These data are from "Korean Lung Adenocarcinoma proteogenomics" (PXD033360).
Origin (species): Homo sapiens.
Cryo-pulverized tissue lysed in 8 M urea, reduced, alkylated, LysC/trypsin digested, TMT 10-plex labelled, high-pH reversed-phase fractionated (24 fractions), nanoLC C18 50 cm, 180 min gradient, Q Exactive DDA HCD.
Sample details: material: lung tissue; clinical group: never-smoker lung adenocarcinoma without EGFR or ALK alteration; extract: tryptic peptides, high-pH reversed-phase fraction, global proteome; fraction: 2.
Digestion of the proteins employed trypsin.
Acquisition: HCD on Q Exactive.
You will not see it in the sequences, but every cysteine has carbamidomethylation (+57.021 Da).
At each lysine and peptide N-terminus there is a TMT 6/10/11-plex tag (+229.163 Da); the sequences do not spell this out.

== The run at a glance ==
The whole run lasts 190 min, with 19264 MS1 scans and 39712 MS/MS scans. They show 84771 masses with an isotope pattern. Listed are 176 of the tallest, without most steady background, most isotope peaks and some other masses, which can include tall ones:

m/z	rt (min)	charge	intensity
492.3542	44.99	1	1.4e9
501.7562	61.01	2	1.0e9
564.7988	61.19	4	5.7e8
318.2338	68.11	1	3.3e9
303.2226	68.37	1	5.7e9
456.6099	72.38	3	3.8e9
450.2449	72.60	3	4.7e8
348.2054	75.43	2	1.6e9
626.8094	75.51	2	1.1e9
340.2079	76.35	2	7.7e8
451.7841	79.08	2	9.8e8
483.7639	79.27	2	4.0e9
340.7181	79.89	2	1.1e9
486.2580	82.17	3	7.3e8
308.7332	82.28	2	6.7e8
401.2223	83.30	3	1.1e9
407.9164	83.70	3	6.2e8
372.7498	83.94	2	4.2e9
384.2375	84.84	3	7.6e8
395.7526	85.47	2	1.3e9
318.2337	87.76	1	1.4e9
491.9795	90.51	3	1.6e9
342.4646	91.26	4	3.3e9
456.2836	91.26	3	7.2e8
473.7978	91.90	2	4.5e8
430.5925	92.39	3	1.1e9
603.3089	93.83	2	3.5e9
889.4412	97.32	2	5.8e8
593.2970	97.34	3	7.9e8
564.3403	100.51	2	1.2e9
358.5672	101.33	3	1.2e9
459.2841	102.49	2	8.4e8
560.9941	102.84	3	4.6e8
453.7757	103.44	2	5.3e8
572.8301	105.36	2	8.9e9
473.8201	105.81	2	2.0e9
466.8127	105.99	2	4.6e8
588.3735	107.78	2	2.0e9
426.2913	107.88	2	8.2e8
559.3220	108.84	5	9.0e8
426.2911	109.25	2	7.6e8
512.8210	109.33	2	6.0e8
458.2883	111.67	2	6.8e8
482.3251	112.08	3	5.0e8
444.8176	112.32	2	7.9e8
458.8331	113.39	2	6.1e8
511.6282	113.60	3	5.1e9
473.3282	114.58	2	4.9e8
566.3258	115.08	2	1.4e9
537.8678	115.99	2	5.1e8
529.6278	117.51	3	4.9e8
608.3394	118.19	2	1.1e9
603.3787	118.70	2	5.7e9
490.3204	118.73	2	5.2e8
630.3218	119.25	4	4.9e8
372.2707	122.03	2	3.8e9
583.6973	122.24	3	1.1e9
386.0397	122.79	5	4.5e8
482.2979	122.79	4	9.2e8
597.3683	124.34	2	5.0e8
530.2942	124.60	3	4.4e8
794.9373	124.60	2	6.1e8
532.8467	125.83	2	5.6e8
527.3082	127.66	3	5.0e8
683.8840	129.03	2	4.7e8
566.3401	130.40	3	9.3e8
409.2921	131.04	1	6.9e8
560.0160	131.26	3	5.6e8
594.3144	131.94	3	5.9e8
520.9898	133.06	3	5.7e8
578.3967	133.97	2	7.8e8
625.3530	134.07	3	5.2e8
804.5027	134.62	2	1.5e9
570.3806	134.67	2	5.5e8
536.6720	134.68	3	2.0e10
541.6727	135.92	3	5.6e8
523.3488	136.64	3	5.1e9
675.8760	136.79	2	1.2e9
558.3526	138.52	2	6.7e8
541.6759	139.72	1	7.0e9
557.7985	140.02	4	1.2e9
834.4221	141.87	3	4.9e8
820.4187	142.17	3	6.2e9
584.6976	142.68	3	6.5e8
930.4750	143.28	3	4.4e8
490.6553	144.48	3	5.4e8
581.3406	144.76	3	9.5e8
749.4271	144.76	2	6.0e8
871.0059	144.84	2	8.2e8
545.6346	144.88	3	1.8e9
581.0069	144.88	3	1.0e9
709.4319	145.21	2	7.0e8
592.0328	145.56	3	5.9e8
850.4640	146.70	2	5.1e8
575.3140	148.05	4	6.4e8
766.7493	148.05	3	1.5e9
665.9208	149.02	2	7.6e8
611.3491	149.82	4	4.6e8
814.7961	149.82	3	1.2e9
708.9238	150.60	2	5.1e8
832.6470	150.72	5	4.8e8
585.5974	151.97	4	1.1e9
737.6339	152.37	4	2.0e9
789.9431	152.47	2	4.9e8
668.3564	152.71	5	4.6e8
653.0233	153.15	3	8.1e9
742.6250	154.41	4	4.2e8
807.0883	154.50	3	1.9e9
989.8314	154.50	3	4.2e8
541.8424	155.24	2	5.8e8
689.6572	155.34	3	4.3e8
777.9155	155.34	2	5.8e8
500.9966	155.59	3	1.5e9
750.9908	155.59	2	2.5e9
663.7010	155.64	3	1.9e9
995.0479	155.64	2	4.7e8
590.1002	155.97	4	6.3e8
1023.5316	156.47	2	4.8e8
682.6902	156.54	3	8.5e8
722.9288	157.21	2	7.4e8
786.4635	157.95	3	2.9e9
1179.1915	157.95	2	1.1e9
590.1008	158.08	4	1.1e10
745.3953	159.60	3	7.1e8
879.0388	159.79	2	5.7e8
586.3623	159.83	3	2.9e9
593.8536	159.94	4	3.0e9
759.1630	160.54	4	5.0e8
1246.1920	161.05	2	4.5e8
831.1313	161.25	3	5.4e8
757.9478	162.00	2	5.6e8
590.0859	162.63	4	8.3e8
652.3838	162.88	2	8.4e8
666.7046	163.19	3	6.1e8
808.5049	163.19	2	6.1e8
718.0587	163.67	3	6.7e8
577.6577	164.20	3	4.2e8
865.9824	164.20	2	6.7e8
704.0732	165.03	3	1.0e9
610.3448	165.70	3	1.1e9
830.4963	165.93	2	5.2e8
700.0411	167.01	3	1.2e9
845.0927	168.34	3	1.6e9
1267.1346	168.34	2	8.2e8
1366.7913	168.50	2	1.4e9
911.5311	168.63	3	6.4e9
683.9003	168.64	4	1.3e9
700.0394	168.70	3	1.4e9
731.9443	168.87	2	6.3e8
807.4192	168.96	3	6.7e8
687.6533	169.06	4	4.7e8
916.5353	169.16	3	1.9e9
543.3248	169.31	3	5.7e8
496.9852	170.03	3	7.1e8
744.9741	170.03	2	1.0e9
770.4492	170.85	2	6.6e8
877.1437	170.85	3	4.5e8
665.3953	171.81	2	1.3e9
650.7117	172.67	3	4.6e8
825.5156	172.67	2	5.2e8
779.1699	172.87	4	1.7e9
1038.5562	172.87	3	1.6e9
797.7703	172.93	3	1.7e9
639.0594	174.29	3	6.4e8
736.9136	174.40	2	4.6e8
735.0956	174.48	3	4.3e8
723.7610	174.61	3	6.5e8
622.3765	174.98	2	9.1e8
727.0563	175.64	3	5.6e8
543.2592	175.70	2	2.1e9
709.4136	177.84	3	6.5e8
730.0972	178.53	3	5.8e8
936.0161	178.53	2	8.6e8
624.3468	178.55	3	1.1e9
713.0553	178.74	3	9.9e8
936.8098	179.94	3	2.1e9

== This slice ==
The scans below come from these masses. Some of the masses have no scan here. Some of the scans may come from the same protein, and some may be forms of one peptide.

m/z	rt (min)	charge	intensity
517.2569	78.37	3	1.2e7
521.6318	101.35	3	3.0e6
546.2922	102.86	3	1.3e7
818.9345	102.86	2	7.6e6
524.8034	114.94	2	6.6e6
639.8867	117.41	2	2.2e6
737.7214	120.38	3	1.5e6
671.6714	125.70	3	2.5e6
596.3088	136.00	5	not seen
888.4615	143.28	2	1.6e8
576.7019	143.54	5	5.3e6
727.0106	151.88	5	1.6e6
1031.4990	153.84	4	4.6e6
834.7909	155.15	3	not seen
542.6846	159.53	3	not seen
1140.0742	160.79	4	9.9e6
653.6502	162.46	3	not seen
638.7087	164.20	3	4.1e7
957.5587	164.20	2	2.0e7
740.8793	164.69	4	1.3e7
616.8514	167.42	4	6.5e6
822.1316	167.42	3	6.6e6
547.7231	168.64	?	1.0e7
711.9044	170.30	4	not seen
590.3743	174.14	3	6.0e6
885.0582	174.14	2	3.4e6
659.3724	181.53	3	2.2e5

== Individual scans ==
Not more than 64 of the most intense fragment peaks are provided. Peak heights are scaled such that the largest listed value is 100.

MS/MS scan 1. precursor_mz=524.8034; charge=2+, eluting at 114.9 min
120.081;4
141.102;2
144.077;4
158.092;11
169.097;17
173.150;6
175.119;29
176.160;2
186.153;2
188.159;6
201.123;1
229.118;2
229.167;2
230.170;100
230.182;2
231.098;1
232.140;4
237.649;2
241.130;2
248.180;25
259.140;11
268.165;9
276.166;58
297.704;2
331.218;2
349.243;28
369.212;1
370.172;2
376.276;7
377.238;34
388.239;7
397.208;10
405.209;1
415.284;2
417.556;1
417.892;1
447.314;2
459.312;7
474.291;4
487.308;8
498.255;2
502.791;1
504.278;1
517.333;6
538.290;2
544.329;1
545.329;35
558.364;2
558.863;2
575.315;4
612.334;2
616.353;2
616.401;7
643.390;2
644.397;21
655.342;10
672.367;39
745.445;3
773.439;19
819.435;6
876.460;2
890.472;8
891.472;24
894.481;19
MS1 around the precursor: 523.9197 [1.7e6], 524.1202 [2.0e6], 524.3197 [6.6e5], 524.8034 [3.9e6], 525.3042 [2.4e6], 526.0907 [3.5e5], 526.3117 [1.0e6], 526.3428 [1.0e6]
Shortlist:
1. FPAVETR [0.99]
Identified fragments:
230.170  cleaved tag
276.166  y2
672.367  y6
545.329  b3
377.238  b1
175.119  y1
349.243  a1
644.397  b4
773.439  b5
169.097  internal-PA
259.140  y2-NH3
158.092  y1-NH3
655.342  y6-NH3
397.208  internal-PAVE
268.165  internal-PAV
616.401  a4
517.333  a3
575.315  y5
120.081  F immonium
474.291  b2
745.445  a5
141.102  internal-PA-CO
498.255  internal-PAVET
229.118  internal-VE
504.278  y4
405.209  y3
201.123  internal-VE-CO
231.098  internal-ET

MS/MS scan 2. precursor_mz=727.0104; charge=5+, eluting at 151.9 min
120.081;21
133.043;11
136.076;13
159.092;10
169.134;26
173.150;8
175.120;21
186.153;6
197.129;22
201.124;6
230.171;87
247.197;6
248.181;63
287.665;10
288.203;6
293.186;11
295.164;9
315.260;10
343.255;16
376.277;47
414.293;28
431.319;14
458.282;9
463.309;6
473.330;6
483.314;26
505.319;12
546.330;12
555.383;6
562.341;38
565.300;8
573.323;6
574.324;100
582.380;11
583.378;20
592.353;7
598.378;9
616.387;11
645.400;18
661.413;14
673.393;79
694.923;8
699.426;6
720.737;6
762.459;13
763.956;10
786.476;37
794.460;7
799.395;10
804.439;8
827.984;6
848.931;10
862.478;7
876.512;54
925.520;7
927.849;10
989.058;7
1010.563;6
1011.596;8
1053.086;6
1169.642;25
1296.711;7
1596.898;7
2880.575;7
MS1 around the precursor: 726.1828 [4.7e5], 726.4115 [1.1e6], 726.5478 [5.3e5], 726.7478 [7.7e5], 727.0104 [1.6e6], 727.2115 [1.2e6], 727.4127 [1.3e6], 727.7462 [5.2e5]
Shortlist:
1. IACVLPVLM(ox)DGIQSHPQKPFYTVGEK [0.90]
Identified fragments:
574.324  b3
230.171  cleaved tag
673.393  b4
876.512  y11++
376.277  y1
562.341  y3
786.476  b5
414.293  b2
169.134  internal-PV-CO
1169.642  y8
197.129  internal-PV
120.081  F immonium
583.378  internal-PQK
645.400  a4
343.255  b1
661.413  y4
762.459  y5
136.076  Y immonium
546.330  a3
505.319  y2
133.043  C(cam) immonium
315.260  a1
763.956  y9++
925.520  y6
201.124  internal-TV
827.984  y10++

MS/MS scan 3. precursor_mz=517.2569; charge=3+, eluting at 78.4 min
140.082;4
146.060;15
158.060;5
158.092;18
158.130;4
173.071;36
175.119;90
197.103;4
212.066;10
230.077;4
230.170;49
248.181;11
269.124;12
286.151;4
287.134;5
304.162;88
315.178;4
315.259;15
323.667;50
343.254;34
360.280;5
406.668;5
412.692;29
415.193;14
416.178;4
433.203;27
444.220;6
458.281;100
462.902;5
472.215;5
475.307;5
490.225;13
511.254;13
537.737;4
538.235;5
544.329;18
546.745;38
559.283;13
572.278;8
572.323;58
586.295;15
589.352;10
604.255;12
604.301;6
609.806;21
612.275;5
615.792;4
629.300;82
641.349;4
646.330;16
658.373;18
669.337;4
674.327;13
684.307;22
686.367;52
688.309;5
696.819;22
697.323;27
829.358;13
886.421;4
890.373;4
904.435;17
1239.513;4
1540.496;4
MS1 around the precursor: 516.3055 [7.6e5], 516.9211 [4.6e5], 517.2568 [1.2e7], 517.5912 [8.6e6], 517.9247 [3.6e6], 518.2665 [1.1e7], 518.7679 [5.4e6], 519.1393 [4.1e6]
Shortlist:
1. LDNNW(diox)GREER [0.90]
Identified fragments:
458.281  b2
175.119  y1
304.162  y2
629.300  y5-NH3
572.323  b3
686.367  b4
323.667  y5++
230.170  cleaved tag
546.745  y8++
343.254  b1
433.203  y3
544.329  a3
158.092  y1-NH3
658.373  a4
904.435  b5
646.330  y5
315.259  a1
415.193  y3-H2O
511.254  parent-H2O+++
559.283  b7++
604.255  y9++
572.278  y4-NH3
538.235  y8-NH3++
472.215  internal-GREE
287.134  y2-NH3
286.151  y2-H2O
886.421  b5-H2O
416.178  y3-NH3
669.337  b4-NH3
230.077  internal-DN
537.737  y8-H2O++

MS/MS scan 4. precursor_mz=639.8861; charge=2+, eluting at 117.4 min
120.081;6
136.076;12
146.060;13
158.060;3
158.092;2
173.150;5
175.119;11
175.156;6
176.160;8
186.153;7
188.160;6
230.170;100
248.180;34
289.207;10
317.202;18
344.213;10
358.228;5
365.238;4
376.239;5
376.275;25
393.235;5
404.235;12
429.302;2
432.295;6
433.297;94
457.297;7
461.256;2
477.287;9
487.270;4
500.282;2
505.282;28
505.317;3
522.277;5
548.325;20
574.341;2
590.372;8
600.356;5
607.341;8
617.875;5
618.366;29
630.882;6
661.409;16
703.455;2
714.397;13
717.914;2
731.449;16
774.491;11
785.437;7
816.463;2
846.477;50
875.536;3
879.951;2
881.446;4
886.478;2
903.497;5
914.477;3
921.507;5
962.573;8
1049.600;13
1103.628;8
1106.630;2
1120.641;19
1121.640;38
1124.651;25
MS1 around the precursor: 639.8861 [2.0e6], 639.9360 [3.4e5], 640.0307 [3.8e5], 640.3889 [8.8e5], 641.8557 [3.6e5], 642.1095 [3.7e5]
Shortlist:
1. SSTLLDGK [0.99]
Identified fragments:
230.170  cleaved tag
433.297  y2
846.477  b6
618.366  b4
505.282  b3
376.275  y1
548.325  y3
317.202  b1
731.449  b5
661.409  y4
404.235  b2
774.491  y5
289.207  a1
477.287  a3
590.372  a4
962.573  y7
630.882  parent-H2O++
376.239  a2
903.497  b7
600.356  b4-H2O
487.270  b3-H2O
875.536  y6
703.455  a5

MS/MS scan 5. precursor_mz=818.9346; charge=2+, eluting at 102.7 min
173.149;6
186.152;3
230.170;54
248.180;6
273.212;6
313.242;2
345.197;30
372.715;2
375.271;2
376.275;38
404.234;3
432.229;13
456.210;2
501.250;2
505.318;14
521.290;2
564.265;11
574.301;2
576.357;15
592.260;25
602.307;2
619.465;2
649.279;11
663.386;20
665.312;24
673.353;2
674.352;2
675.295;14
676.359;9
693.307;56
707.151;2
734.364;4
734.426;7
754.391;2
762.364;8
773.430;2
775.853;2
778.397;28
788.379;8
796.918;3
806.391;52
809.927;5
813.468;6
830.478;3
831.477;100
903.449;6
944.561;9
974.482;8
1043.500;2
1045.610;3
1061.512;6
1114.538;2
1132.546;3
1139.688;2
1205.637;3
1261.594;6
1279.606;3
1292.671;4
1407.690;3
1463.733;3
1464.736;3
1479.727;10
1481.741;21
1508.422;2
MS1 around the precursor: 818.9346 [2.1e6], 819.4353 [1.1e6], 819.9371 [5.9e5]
Shortlist:
1. DSCTLPASAEK [0.99]
Identified fragments:
831.477  y6
693.307  b4
230.170  cleaved tag
806.391  b5
376.275  y1
345.197  b1
778.397  a5
592.260  b3
665.312  a4
663.386  y4
576.357  y3
505.318  y2
675.295  b4-H2O
432.229  b2
564.265  a3
944.561  y7
974.482  b7
788.379  b5-H2O
734.426  y5
1261.594  b10
903.449  b6
1061.512  b8
813.468  y6-H2O
809.927  parent-H2O++
1292.671  y10
1045.610  y8
404.234  a2
1132.546  b9
1205.637  y9
1043.500  b8-H2O
1114.538  b9-H2O
456.210  internal-PASAE

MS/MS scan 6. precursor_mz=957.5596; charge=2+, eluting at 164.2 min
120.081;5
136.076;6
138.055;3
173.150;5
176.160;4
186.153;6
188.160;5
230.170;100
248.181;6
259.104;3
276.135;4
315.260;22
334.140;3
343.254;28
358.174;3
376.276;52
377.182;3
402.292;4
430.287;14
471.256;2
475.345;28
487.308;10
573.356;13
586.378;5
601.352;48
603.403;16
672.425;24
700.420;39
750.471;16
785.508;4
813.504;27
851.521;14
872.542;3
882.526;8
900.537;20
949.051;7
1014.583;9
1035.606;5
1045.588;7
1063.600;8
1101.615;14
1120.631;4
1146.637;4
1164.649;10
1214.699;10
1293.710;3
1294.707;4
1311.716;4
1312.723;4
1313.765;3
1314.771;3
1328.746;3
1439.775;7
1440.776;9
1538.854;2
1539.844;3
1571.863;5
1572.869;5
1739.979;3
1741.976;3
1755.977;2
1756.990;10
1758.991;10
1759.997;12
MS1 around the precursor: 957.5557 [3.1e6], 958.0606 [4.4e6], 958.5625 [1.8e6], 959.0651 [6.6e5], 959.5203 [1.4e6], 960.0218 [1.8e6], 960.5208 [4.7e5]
Shortlist:
1. LSGNVLSYTFQVK [0.99]
Identified fragments:
230.170  cleaved tag
376.276  y1
601.352  b4
700.420  b5
475.345  y2
343.254  b1
813.504  b6
672.425  a5
315.260  a1
900.537  b7
603.403  y3
750.471  y4
851.521  y5
1101.615  y7
430.287  b2
573.356  a4
487.308  b3
1164.649  b9
1214.699  y8
1014.583  y6
1440.776  b11 isotope
882.526  b7-H2O
1063.600  b8
1439.775  b11
949.051  parent-NH3++
1045.588  b8-H2O
136.076  Y immonium
1035.606  a8
1572.869  y12 isotope
586.378  y3-NH3
120.081  F immonium
1571.863  y12
785.508  a6
1146.637  b9-H2O
1312.723  b10 isotope
402.292  a2
1311.716  b10
276.135  internal-FQ
1294.707  b10-H2O isotope
259.104  internal-SGN
358.174  internal-SGNV
1314.771  y9 isotope
1313.765  y9
1293.710  b10-H2O
377.182  internal-TFQ
872.542  a7
1538.854  b12

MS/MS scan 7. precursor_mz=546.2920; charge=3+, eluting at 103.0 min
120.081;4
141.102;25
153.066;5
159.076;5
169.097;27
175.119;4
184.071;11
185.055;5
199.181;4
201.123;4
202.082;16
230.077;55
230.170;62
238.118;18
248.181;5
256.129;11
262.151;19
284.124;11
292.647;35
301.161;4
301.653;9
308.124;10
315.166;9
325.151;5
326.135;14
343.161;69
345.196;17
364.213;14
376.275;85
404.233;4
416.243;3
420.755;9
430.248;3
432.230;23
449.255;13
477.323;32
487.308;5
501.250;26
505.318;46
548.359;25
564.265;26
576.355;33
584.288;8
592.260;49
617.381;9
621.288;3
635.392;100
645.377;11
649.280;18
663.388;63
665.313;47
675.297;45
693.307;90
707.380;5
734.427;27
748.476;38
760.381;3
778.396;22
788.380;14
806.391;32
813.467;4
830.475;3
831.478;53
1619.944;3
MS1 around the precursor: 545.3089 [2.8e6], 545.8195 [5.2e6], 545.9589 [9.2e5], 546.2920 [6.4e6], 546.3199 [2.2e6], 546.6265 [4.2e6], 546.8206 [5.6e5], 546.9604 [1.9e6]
The same neutral mass as scan 5, at another charge and at about the same time. Recurring here: that scan's b4, b5, y1, y2, y3, y4, y5 and y6.
Shortlist:
1. DSCTLPASAEK [0.99]
Identified fragments:
693.307  b4
376.275  y1
663.388  y4
230.170  cleaved tag
831.478  y6
592.260  b3
665.313  a4
505.318  y2
675.297  b4-H2O
576.355  y3
806.391  b5
169.097  internal-PA
734.427  y5
564.265  a3
141.102  internal-PA-CO
432.230  b2
778.396  a5
238.118  internal-PAS-H2O
345.196  b1
788.380  b5-H2O
256.129  internal-PAS
645.377  y4-H2O
159.076  internal-AS
487.308  y2-H2O
813.467  y6-H2O
404.233  a2
416.243  y6++

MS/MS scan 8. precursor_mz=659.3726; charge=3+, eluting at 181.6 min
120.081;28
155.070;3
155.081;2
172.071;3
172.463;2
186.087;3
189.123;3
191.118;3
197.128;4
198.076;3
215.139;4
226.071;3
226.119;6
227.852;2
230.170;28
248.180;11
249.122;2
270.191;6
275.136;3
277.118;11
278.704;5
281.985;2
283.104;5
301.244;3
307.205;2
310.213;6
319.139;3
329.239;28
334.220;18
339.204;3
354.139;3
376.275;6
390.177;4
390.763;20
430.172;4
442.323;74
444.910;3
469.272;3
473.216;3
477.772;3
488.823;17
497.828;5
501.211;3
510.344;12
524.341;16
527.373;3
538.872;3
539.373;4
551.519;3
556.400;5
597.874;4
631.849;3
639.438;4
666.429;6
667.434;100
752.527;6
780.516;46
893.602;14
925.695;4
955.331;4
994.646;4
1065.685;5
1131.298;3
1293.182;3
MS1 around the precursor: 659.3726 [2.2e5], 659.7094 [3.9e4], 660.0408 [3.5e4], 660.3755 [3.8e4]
Shortlist:
1. VLPQLLTAFEFGNAGAV [0.99]
Identified fragments:
667.434  b4
442.323  b2
780.516  b5
329.239  b1
230.170  cleaved tag
120.081  F immonium
893.602  b6
277.118  internal-FE
226.119  internal-PQ
752.527  a5
1065.685  b8
197.128  internal-LT-H2O
215.139  internal-LT
639.438  a4
539.373  b3
994.646  b7
390.177  internal-FGNA
186.087  internal-NA
172.071  internal-GN
339.204  internal-LPQ
319.139  internal-FGN
189.123  y2
301.244  a1
249.122  internal-FE-CO

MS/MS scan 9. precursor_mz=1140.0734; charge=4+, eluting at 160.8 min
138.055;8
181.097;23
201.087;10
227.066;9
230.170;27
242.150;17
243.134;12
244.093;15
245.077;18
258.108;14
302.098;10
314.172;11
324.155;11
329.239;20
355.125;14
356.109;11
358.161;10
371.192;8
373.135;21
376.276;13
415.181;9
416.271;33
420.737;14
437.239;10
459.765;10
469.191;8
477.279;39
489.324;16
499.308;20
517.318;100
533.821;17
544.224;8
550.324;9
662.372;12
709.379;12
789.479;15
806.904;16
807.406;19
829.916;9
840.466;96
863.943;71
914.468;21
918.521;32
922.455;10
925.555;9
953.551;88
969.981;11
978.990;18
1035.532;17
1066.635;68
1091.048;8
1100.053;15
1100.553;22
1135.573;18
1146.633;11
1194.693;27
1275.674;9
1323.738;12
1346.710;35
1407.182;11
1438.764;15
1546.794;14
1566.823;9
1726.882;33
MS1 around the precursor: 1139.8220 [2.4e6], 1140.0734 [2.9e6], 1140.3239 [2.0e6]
Shortlist:
1. VSTPPELLQEDQLGEDELAELETPM(ox)EAAELDEQREK as its M+1 isotope [0.80]
2. VSTPPELLQEDQLGEDELAELETP(ox)MEAAELDEQREK as its M+1 isotope [0.15]
Identified fragments, taking the likeliest candidate:
517.318  b3
840.466  b6
953.551  b7
1066.635  b8
1346.710  y9
416.271  b2
1726.882  y13-CH4SO
918.521  y5
230.170  cleaved tag
1194.693  b9
373.135  internal-QED
329.239  b1
499.308  b3-H2O
245.077  internal-ED
242.150  internal-LQ
489.324  a3
244.093  internal-DQ
789.479  y4
1438.764  b11
355.125  internal-QED-H2O
258.108  internal-QE
1546.794  y11
376.276  y1
243.134  internal-EL
709.379  y10++
1323.738  b10
314.172  internal-ELA
324.155  internal-PPE
1146.633  y7
459.765  y5++
437.239  internal-PPEL
358.161  internal-DEL
302.098  internal-GED
201.087  internal-AE
1566.823  b12
925.555  a7
550.324  internal-PPELL
227.066  internal-ED-H2O
415.181  internal-LGED
1275.674  y8
371.192  internal-LQE

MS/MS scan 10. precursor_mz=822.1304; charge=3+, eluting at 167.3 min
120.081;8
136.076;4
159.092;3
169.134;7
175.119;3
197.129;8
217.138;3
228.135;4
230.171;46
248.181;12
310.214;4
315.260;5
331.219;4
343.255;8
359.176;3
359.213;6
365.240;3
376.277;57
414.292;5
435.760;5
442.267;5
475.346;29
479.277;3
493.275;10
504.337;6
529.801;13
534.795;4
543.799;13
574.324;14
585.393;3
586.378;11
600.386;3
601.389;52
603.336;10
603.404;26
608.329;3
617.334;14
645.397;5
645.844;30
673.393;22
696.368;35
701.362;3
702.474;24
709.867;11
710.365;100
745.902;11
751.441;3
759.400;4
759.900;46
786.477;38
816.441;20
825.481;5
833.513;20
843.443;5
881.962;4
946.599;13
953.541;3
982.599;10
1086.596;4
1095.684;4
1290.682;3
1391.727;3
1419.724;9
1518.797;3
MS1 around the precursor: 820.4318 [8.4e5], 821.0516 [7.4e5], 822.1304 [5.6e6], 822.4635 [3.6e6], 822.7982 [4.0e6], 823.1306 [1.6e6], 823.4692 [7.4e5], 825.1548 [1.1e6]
Relative to scan 2, the neutral mass is about 1166.65 Da lighter. Shared peaks include that scan's b1, b2, b3, b4, b5 and y1.
Shortlist:
1. IACVLPVLMDGIQSHPQK [0.99]
Identified fragments:
376.277  y1
601.389  y3
230.171  cleaved tag
786.477  b5
673.393  b4
574.324  b3
982.599  b7
343.255  b1
504.337  y2
645.397  a4
315.260  a1
825.481  y5
414.292  b2
1095.684  b8
310.214  internal-VLP
953.541  y6

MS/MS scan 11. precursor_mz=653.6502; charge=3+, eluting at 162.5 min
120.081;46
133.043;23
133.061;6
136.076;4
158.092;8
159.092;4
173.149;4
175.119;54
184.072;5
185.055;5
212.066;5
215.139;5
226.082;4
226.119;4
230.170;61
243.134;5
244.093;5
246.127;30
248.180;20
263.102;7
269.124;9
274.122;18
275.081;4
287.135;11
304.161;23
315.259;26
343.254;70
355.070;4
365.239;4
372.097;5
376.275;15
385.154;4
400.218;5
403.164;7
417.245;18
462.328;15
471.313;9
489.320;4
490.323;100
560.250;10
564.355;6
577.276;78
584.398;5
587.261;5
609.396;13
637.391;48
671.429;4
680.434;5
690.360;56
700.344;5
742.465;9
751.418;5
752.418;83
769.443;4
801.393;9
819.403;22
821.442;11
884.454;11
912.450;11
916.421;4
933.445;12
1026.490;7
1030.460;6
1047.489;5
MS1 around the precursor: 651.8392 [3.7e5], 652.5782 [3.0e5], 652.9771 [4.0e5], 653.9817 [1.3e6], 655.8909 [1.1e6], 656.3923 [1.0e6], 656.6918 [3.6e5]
Shortlist:
1. LFFDCNNEICIER [0.99]
Identified fragments:
490.323  b2
752.418  b4
577.276  y4
343.254  b1
230.170  cleaved tag
690.360  y5
175.119  y1
637.391  b3
120.081  F immonium
246.127  internal-IC-CO
315.259  a1
133.043  C(cam) immonium
304.161  y2
819.403  y6
417.245  y3
274.122  internal-IC
462.328  a2
609.396  a3
933.445  y7
884.454  a5
287.135  y2-NH3
912.450  b5
560.250  y4-NH3
801.393  y6-H2O
158.092  y1-NH3
263.102  internal-FD
1026.490  b6
403.164  internal-EIC
1030.460  y8-NH3
243.134  internal-EI
1047.489  y8
400.218  y3-NH3
215.139  internal-EI-CO
244.093  internal-NE
916.421  y7-NH3
275.081  internal-CN
385.154  internal-EIC-H2O
226.082  internal-NE-H2O

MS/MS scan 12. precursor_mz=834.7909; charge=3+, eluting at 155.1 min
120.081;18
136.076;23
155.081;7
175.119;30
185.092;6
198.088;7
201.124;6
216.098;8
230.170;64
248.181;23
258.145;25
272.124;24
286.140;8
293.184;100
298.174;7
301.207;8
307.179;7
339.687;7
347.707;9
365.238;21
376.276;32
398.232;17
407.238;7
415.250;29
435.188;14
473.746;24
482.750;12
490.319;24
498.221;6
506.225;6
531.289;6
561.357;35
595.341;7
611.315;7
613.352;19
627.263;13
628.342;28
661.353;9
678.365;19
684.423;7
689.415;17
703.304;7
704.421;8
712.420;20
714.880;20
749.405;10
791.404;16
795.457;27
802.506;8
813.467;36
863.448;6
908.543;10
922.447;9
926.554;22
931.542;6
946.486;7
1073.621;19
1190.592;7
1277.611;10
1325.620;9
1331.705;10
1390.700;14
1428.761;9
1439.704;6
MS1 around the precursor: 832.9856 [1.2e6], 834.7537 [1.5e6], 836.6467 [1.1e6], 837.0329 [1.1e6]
Shortlist: none found

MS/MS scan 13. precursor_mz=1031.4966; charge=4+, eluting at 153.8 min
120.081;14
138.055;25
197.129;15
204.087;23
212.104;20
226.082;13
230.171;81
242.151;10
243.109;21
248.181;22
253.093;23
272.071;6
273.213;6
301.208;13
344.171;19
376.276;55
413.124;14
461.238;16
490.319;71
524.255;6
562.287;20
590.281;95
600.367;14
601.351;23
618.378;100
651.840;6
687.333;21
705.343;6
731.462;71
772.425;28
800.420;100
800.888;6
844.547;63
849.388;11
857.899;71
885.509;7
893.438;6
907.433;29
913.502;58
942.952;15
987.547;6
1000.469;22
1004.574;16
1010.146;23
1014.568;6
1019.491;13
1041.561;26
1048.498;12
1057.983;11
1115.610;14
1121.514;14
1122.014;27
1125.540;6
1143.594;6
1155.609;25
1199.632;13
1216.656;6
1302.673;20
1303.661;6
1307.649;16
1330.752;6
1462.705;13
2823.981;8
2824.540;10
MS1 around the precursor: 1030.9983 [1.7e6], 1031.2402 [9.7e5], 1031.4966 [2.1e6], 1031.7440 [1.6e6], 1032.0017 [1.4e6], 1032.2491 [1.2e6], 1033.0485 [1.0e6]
Shortlist:
1. ACEPIIQNFCHDVADNQIDSGDLM(ox)ECLIQNK as its M+1 isotope [0.85]
2. ACEPIIQNFCHDVADN(deam)QIDSGDLM(ox)ECLIQNK [0.10]
Identified fragments, taking the likeliest candidate:
800.420  b5
618.378  y3
590.281  b3
230.171  cleaved tag
490.319  y2
731.462  y4
857.899  b12++
844.547  y5
913.502  b6
376.276  y1
907.433  b13++
772.425  a5
1122.014  b17++ isotope
1041.561  b7
1155.609  b8
253.093  internal-HD
601.351  y3-NH3
1000.469  b15++
243.109  internal-QN
687.333  b4
562.287  a3
1302.673  b9
1004.574  y6
461.238  b2
942.952  b14++
413.124  internal-CHD
600.367  y3-H2O
120.081  F immonium
1115.610  y7-H2O
1121.514  b17++
301.208  b1
1462.705  b10
849.388  b12-NH3++
242.151  internal-IQ
885.509  a6
273.213  a1
1216.656  y8-CH4SO
987.547  y6-NH3

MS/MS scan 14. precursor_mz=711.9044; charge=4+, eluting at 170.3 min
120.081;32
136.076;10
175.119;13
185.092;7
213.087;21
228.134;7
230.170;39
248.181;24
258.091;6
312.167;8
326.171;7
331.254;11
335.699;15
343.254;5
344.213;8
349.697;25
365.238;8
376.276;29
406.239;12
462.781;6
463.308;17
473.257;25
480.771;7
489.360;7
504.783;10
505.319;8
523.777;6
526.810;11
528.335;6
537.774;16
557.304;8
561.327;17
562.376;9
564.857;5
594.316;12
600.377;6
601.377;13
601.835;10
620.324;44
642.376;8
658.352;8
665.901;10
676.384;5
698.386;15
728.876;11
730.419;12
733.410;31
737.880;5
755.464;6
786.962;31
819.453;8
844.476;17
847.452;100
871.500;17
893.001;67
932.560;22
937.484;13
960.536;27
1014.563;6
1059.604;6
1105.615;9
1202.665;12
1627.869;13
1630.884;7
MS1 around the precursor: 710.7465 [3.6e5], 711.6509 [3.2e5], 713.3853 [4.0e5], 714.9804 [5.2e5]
Shortlist:
1. NEFLNLVPDIEEIRPSSVVSK as its M+1 isotope [0.99]
Identified fragments:
847.452  b5
893.001  y14++
620.324  b3
230.170  cleaved tag
120.081  F immonium
786.962  y12++
733.410  b4
376.276  y1
960.536  b6
473.257  b2
932.560  y7
213.087  internal-PD
463.308  y2
844.476  y13++
601.377  y9++
730.419  y11++
665.901  y10++
562.376  y3
344.213  b1
819.453  a5
228.134  internal-LN
326.171  internal-PDI
185.092  internal-PS
1059.604  b7

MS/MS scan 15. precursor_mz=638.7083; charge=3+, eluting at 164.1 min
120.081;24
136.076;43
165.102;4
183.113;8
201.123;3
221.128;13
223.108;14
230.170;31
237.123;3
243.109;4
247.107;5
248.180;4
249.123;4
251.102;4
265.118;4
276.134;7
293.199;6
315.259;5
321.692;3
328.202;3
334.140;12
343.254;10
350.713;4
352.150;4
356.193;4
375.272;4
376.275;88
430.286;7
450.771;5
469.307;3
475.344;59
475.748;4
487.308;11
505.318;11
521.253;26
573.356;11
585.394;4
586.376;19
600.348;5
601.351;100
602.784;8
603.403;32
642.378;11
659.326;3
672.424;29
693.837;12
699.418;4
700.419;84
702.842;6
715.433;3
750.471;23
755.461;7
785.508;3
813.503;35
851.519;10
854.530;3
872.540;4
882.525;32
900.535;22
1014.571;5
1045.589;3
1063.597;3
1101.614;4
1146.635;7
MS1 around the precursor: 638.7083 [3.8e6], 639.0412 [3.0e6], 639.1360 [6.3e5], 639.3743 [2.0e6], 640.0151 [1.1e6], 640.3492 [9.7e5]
The same neutral mass as scan 6, in a different charge state and at about the same time. The peaks in common include that scan's b7, b8, y1, y2, y3, y4, y5 and y7.
Shortlist:
1. LSGNVLSYTFQVK [0.99]
Identified fragments:
601.351  b4
376.275  y1
700.419  b5
475.344  y2
136.076  Y immonium
813.503  b6
603.403  y3
882.525  b7-H2O
230.170  cleaved tag
672.424  a5
120.081  F immonium
750.471  y4
900.535  b7
586.376  y3-NH3
223.108  internal-SY-CO
221.128  internal-TF-CO
334.140  internal-SYT-H2O
573.356  a4
487.308  b3
851.519  y5
343.254  b1
183.113  internal-LS-H2O
276.134  internal-FQ
430.286  b2
1146.635  b9-H2O
247.107  internal-YT-H2O
315.259  a1
1101.614  y7
585.394  y3-H2O
265.118  internal-YT
352.150  internal-SYT
251.102  internal-SY
249.123  internal-TF
872.540  a7
785.508  a6
201.123  internal-LS
1045.589  b8-H2O
1063.597  b8
237.123  internal-YT-CO

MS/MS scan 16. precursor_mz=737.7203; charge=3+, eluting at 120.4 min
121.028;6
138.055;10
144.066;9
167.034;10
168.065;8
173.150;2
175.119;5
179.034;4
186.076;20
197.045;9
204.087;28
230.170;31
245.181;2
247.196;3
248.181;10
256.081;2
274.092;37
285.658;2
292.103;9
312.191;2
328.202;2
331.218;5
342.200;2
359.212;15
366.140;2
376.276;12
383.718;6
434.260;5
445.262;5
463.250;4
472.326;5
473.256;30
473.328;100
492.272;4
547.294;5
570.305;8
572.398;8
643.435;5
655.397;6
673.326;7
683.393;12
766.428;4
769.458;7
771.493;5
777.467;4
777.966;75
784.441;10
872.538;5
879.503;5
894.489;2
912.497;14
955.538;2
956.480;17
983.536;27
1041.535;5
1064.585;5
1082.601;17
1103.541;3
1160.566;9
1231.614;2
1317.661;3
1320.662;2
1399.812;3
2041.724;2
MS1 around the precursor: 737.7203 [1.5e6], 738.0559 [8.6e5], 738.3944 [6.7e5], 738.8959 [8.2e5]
Shortlist:
1. ENPLT(O-HexNAc1Hex1NeuAc1)QAVPK [0.90]
Identified fragments:
473.328  y2
777.966  Y0++
274.092  oxonium NeuAc-H2O
230.170  cleaved tag
473.256  b2
204.087  oxonium HexNAc
983.536  b7
186.076  oxonium HexNAc-H2O
1082.601  b8
359.212  b1
912.497  b6
376.276  y1
683.393  b4
138.055  oxonium HexNAc fragment
784.441  b5
144.066  oxonium HexNAc fragment
292.103  oxonium NeuAc
572.398  y3
570.305  b3
168.065  oxonium HexNAc-2H2O
655.397  a4
331.218  a1
879.503  Y1++
643.435  y4
771.493  y5
872.538  y6
445.262  a2
1064.585  b8-H2O
766.428  b5-H2O
312.191  internal-PLT
366.140  oxonium HexHexNAc
894.489  b6-H2O
955.538  a7

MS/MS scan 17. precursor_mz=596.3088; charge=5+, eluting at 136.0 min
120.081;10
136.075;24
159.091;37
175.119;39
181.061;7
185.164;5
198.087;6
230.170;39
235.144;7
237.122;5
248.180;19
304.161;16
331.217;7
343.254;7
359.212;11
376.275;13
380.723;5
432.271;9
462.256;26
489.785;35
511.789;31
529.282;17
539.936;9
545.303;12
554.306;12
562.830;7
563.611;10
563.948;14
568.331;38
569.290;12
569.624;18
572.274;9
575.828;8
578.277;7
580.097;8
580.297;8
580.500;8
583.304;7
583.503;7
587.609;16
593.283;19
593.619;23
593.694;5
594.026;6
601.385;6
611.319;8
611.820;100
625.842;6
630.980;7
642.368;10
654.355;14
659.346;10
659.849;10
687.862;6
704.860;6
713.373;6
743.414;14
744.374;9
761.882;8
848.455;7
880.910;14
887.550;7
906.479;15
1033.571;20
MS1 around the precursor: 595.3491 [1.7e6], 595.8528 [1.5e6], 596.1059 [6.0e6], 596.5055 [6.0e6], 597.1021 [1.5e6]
Shortlist:
1. EFKDEDWNM(ox)GDIVYTLTNRR as its M+1 isotope [0.90]
Identified fragments:
611.820  b6++
230.170  cleaved tag
175.119  y1
568.331  y9++
159.091  W immonium
489.785  b4++
511.789  y8++
462.256  y7++
136.075  Y immonium
529.282  y4-NH3
906.479  y7-NH3
743.414  y6-NH3
654.355  y11++
545.303  b5-H2O++
554.306  b5++
359.212  b1
642.368  y5-NH3
120.081  F immonium
432.271  b3++
761.882  b8++
583.503  parent-CH4SO^5 isotope
331.217  y2
583.304  parent-CH4SO^5
625.842  y10++
704.860  b7++
380.723  y6++

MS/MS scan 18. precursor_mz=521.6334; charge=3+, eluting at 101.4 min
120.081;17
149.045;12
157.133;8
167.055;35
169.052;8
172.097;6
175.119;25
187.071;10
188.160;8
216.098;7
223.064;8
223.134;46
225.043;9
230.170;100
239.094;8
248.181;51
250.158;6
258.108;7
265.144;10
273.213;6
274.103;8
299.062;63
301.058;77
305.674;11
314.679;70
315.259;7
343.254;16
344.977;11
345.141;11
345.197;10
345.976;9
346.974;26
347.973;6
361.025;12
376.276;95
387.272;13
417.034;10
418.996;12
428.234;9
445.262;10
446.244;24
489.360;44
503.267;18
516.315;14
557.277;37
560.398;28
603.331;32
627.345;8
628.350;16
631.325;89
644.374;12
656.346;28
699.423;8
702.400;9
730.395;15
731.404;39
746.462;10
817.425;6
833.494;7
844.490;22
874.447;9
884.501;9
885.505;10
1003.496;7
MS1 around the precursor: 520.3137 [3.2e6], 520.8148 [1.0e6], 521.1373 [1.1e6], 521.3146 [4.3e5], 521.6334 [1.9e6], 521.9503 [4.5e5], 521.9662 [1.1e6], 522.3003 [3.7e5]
Shortlist:
1. TDGQVSGEAIK [0.99]
Identified fragments:
230.170  cleaved tag
376.276  y1
631.325  b4
489.360  y2
603.331  a4
560.398  y3
446.244  b2
503.267  b3
730.395  b5
345.141  internal-SGEA
746.462  y5
702.400  a5
874.447  b7
428.234  b2-H2O
274.103  internal-SGE
258.108  internal-GEA
833.494  y6
1003.496  b8
817.425  b6

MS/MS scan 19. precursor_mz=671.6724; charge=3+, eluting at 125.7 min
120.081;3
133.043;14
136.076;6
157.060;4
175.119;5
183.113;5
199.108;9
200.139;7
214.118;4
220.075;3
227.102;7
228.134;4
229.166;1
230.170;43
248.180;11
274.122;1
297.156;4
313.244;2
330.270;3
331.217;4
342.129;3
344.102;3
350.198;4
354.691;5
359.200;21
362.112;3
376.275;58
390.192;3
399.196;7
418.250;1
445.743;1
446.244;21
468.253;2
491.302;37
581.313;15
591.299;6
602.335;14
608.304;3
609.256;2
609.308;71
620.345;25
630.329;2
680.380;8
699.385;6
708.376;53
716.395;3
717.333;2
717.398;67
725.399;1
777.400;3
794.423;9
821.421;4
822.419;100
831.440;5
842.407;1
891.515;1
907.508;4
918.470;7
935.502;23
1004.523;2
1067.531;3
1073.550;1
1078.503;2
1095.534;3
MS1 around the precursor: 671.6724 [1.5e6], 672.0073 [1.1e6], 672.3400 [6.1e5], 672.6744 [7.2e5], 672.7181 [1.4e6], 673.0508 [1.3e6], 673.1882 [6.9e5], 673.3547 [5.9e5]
Shortlist:
1. ESYVNLCSNPEDK [0.99]
Identified fragments:
822.419  b5
609.308  b3
717.398  y4
376.275  y1
708.376  b4
230.170  cleaved tag
491.302  y2
620.345  y3
935.502  b6
359.200  y4++
446.244  b2
581.313  a3
133.043  C(cam) immonium
602.335  y3-H2O
199.108  internal-PE-CO
794.423  a5
680.380  a4
227.102  internal-PE
200.139  internal-NL-CO
918.470  y6
591.299  b3-H2O
136.076  Y immonium
699.385  y4-H2O
831.440  y5
331.217  a1
214.118  internal-VN
907.508  a6
350.198  y4-H2O++
228.134  internal-NL
362.112  internal-CSN
342.129  internal-PED
1067.531  a7
1095.534  b7
344.102  internal-CSN-H2O
1078.503  y7
418.250  a2
274.122  internal-LC

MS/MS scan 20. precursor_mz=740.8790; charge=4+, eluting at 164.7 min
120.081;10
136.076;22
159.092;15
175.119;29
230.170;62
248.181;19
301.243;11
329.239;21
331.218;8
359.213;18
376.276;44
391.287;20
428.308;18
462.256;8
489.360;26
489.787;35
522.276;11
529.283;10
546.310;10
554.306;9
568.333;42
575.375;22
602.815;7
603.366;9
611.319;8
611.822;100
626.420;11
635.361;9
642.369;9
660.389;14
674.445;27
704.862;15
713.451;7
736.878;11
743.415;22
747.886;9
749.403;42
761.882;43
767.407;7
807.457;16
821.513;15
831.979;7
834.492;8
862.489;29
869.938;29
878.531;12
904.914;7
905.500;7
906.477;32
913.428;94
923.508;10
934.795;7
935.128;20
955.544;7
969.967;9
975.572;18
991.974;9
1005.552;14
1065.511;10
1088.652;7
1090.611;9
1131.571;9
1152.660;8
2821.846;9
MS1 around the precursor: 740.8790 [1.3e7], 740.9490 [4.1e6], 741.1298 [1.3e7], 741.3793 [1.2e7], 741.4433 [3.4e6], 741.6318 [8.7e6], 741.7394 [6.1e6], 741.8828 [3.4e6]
Shortlist:
1. EFKDEDWNMGDIVYTLTNRR [0.99]
Identified fragments:
611.822  b6++
913.428  b11++
230.170  cleaved tag
761.882  b8++
568.333  y9++
749.403  internal-FKDE
489.787  b4++
906.477  y7-NH3
869.938  y14++
175.119  y1
136.076  Y immonium
743.415  y6-NH3
359.213  b1
704.862  b7++
159.092  W immonium
1005.552  y8-NH3
923.508  y7
120.081  F immonium
529.283  y4-NH3
546.310  y4
554.306  b5++
969.967  b12++
642.369  y5-NH3
991.974  y16++
331.218  y2
462.256  y7++
602.815  b6-H2O++
905.500  y7-H2O
904.914  b11-NH3++

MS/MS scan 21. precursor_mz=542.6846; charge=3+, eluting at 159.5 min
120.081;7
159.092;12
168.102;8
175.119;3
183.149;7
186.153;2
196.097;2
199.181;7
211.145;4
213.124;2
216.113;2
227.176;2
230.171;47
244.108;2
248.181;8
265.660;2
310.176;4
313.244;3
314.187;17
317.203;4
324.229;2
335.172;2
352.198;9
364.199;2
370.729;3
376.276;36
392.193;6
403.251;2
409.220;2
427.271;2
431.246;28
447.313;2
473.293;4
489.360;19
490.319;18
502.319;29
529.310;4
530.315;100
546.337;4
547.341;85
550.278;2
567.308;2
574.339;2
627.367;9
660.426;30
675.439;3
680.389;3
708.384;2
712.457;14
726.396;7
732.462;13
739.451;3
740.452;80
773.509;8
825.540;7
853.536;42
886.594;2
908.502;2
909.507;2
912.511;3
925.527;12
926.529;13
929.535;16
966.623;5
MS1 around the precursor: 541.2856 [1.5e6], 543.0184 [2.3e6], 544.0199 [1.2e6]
Shortlist:
1. SNVPILILGNK [0.99]
Identified fragments:
530.315  b3
547.341  y3
740.452  b5
230.171  cleaved tag
853.536  b6
376.276  y1
660.426  y4
502.319  a3
431.246  b2
490.319  y2
712.457  a5
627.367  b4
773.509  y5
199.181  internal-IL-CO
825.540  a6
183.149  internal-PI-CO
966.623  b7
473.293  y2-NH3
211.145  internal-PI
317.203  b1
324.229  internal-PIL
265.660  y3-NH3++
227.176  internal-IL
403.251  a2
886.594  y6

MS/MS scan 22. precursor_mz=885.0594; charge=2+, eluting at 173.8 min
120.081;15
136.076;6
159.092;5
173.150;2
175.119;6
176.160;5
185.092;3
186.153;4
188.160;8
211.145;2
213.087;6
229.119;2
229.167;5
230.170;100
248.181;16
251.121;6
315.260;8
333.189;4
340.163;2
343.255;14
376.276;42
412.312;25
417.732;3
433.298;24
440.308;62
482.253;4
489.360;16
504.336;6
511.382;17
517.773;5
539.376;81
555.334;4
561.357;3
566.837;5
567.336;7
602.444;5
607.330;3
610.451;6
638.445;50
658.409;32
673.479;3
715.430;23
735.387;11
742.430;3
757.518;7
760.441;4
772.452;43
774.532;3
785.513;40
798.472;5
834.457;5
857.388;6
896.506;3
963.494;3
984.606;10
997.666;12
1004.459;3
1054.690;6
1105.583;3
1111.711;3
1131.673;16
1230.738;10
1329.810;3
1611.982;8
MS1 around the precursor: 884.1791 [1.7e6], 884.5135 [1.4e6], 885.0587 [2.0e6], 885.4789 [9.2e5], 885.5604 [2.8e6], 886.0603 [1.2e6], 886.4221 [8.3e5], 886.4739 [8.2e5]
Shortlist:
1. PLVVFVLGGPGAGK [0.99]
Identified fragments:
230.170  cleaved tag
539.376  b3
440.308  b2
638.445  b4
772.452  y7
376.276  y1
785.513  b5
658.409  y5
412.312  a2
433.298  y2
715.430  y6
511.382  a3
1131.673  y10
120.081  F immonium
997.666  b7
984.606  y9
1230.738  y11
757.518  a5
1054.690  b8
504.336  y3
610.451  a4
561.357  y4
1111.711  b9
1329.810  y12

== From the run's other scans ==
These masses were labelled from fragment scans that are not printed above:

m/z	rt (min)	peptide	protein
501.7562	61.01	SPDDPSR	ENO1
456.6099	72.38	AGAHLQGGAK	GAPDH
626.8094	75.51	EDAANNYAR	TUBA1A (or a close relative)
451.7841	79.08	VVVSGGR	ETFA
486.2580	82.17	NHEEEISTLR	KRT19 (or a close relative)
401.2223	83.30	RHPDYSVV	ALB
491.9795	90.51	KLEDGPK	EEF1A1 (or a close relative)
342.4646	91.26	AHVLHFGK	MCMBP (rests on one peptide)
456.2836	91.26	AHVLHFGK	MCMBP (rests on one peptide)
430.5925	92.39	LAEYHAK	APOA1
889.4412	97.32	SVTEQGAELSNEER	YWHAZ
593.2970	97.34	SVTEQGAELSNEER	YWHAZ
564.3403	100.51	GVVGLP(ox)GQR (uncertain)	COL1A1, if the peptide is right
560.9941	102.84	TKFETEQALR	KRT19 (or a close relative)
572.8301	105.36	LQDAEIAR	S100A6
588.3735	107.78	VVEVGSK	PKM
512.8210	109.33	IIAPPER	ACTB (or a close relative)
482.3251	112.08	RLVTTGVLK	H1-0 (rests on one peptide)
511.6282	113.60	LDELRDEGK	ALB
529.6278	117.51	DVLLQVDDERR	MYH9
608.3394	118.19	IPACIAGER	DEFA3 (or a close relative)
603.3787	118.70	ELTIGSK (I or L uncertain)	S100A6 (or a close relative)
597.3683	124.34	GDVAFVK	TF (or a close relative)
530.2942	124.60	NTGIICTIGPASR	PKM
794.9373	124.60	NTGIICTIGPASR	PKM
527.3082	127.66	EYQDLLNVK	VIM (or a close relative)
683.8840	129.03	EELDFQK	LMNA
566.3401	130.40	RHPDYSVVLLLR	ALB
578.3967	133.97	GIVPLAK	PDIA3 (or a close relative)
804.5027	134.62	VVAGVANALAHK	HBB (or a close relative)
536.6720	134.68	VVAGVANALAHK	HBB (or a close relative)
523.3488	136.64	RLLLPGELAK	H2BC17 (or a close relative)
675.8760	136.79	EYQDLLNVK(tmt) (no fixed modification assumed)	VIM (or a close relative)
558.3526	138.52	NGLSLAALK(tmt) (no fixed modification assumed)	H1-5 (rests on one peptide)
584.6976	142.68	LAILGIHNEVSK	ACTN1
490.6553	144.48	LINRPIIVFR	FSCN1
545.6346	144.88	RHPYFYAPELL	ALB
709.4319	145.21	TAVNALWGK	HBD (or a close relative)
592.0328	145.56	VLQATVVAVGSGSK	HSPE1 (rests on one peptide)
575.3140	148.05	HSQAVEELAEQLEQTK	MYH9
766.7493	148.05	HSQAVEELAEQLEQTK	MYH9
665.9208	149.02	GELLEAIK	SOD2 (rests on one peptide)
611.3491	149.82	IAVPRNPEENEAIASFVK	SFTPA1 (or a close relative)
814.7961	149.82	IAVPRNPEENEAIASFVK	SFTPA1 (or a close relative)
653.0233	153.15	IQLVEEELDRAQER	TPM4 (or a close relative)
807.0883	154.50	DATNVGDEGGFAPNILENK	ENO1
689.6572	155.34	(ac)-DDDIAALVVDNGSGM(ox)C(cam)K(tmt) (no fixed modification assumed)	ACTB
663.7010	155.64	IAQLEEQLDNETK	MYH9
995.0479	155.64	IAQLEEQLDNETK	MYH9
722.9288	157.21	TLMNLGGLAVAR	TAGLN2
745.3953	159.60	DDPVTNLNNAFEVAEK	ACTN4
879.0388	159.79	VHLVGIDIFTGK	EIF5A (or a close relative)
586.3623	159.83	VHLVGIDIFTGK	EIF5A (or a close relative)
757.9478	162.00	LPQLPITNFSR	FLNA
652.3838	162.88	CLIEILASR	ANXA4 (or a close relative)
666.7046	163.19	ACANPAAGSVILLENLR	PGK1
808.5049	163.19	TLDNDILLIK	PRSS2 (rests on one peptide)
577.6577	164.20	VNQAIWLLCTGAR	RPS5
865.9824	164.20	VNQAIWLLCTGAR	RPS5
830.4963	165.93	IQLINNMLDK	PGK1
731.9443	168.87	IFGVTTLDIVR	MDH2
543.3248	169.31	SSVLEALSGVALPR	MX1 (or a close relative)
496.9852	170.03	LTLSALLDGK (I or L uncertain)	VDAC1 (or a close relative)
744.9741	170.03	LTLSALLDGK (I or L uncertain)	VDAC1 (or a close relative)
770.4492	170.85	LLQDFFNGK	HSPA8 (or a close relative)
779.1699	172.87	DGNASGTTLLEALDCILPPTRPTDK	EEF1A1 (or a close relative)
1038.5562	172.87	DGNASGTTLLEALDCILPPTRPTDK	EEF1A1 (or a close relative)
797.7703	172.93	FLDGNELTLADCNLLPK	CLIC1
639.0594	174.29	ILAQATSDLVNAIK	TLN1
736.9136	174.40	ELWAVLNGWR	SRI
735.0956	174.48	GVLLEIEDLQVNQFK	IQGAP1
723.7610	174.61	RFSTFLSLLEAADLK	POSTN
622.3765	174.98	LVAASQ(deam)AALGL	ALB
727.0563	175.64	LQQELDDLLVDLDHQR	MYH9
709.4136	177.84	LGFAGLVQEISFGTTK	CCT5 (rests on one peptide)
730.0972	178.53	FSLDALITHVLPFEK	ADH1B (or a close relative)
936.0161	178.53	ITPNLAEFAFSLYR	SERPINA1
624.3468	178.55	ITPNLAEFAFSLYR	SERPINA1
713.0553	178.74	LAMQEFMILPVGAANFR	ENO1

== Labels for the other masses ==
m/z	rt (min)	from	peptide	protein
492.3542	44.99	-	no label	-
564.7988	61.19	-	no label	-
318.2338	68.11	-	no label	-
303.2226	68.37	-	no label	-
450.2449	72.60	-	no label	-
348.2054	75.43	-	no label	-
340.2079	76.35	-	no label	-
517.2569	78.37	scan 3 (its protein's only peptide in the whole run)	LDNNW(diox)GREER	LGALS3 (rests on one peptide)
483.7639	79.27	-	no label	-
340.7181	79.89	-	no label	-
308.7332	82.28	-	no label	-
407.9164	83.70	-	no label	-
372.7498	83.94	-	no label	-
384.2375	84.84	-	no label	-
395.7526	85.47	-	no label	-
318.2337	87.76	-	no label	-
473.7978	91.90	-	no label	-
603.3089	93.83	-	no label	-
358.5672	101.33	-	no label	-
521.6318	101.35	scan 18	TDGQVSGEAIK	VCAN
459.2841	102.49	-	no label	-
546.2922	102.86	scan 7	DSCTLPASAEK	C7
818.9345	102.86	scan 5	DSCTLPASAEK	C7
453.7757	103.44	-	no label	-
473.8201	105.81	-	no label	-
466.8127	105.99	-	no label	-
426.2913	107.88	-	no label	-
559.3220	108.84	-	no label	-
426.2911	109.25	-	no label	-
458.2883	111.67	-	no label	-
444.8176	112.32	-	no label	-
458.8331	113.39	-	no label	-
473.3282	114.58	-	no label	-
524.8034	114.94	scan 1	FPAVETR	NCKAP1
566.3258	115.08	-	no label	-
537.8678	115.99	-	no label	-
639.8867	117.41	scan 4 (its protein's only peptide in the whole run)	SSTLLDGK	KIF1B (rests on one peptide)
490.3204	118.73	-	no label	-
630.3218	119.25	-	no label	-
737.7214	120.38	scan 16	ENPLT(O-HexNAc1Hex1NeuAc1)QAVPK	C7
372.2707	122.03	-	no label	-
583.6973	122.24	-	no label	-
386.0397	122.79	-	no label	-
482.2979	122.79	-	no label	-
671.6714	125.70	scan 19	ESYVNLCSNPEDK	CUL5
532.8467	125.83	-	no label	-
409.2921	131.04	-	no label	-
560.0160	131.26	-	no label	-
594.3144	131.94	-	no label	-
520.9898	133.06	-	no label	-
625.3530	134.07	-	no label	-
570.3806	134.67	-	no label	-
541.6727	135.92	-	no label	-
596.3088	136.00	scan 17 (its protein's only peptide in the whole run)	EFKDEDWNM(ox)GDIVYTLTNRR as its M+1 isotope	GBE1 (rests on one peptide)
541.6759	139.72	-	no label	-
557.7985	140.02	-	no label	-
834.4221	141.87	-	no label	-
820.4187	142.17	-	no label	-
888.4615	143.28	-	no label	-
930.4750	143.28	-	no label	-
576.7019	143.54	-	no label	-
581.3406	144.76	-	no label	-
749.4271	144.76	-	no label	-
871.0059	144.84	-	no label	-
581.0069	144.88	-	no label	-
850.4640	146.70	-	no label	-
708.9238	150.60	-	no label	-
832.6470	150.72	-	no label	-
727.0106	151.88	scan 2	IACVLPVLM(ox)DGIQSHPQKPFYTVGEK	C7
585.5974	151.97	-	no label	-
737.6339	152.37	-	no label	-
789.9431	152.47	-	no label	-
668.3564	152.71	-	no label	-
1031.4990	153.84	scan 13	ACEPIIQNFCHDVADNQIDSGDLM(ox)ECLIQNK as its M+1 isotope	GLG1
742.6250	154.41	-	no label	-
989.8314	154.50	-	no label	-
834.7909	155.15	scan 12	no label	-
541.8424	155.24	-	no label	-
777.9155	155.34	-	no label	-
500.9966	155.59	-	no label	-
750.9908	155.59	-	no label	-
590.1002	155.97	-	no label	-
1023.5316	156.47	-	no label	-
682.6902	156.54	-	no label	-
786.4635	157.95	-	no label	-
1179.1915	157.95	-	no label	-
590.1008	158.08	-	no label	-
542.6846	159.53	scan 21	SNVPILILGNK	SAR1A
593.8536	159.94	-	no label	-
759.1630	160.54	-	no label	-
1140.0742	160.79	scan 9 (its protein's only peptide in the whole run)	VSTPPELLQEDQLGEDELAELETPM(ox)EAAELDEQREK as its M+1 isotope (site uncertain)	NBEAL2 (rests on one peptide)
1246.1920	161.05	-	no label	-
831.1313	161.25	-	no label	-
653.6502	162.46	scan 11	LFFDCNNEICIER	CMPK1
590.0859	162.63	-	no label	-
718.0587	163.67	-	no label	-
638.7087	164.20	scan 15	LSGNVLSYTFQVK	C7
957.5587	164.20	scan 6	LSGNVLSYTFQVK	C7
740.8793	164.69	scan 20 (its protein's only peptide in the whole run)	EFKDEDWNMGDIVYTLTNRR	GBE1 (rests on one peptide)
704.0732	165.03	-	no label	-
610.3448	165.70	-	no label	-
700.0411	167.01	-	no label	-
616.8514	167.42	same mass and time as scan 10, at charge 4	IACVLPVLMDGIQSHPQK	C7
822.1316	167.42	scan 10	IACVLPVLMDGIQSHPQK	C7
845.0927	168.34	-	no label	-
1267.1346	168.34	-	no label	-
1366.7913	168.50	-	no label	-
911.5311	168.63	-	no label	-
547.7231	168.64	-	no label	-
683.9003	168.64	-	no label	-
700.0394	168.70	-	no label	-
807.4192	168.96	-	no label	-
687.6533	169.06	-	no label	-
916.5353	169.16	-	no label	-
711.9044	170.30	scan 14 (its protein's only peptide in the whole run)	NEFLNLVPDIEEIRPSSVVSK as its M+1 isotope	KIF1B (rests on one peptide)
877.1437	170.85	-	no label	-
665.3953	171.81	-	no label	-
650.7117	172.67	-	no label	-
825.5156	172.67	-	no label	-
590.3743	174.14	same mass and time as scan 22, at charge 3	PLVVFVLGGPGAGK	CMPK1
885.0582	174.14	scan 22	PLVVFVLGGPGAGK	CMPK1
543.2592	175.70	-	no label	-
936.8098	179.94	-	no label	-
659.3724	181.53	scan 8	VLPQLLTAFEFGNAGAV	SCYL1

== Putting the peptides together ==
- Scans 2, 5, 6, 7, 10, 15 and 16: 5 peptides of Complement component C7 (C7, P10643). These scans cover residues 179-191, 629-654, 692-701 and 761-771 of its 843 residues.
- Scans 4 and 14: 2 peptides of Kinesin-like protein KIF1B (KIF1B, O60333). These scans cover residues 1090-1097 and 1684-1704 of its 1816 residues.
- Scans 11 and 22: 2 peptides of UMP-CMP kinase (CMPK1, P30085). These scans cover residues 3-16 and 118-130 of its 196 residues.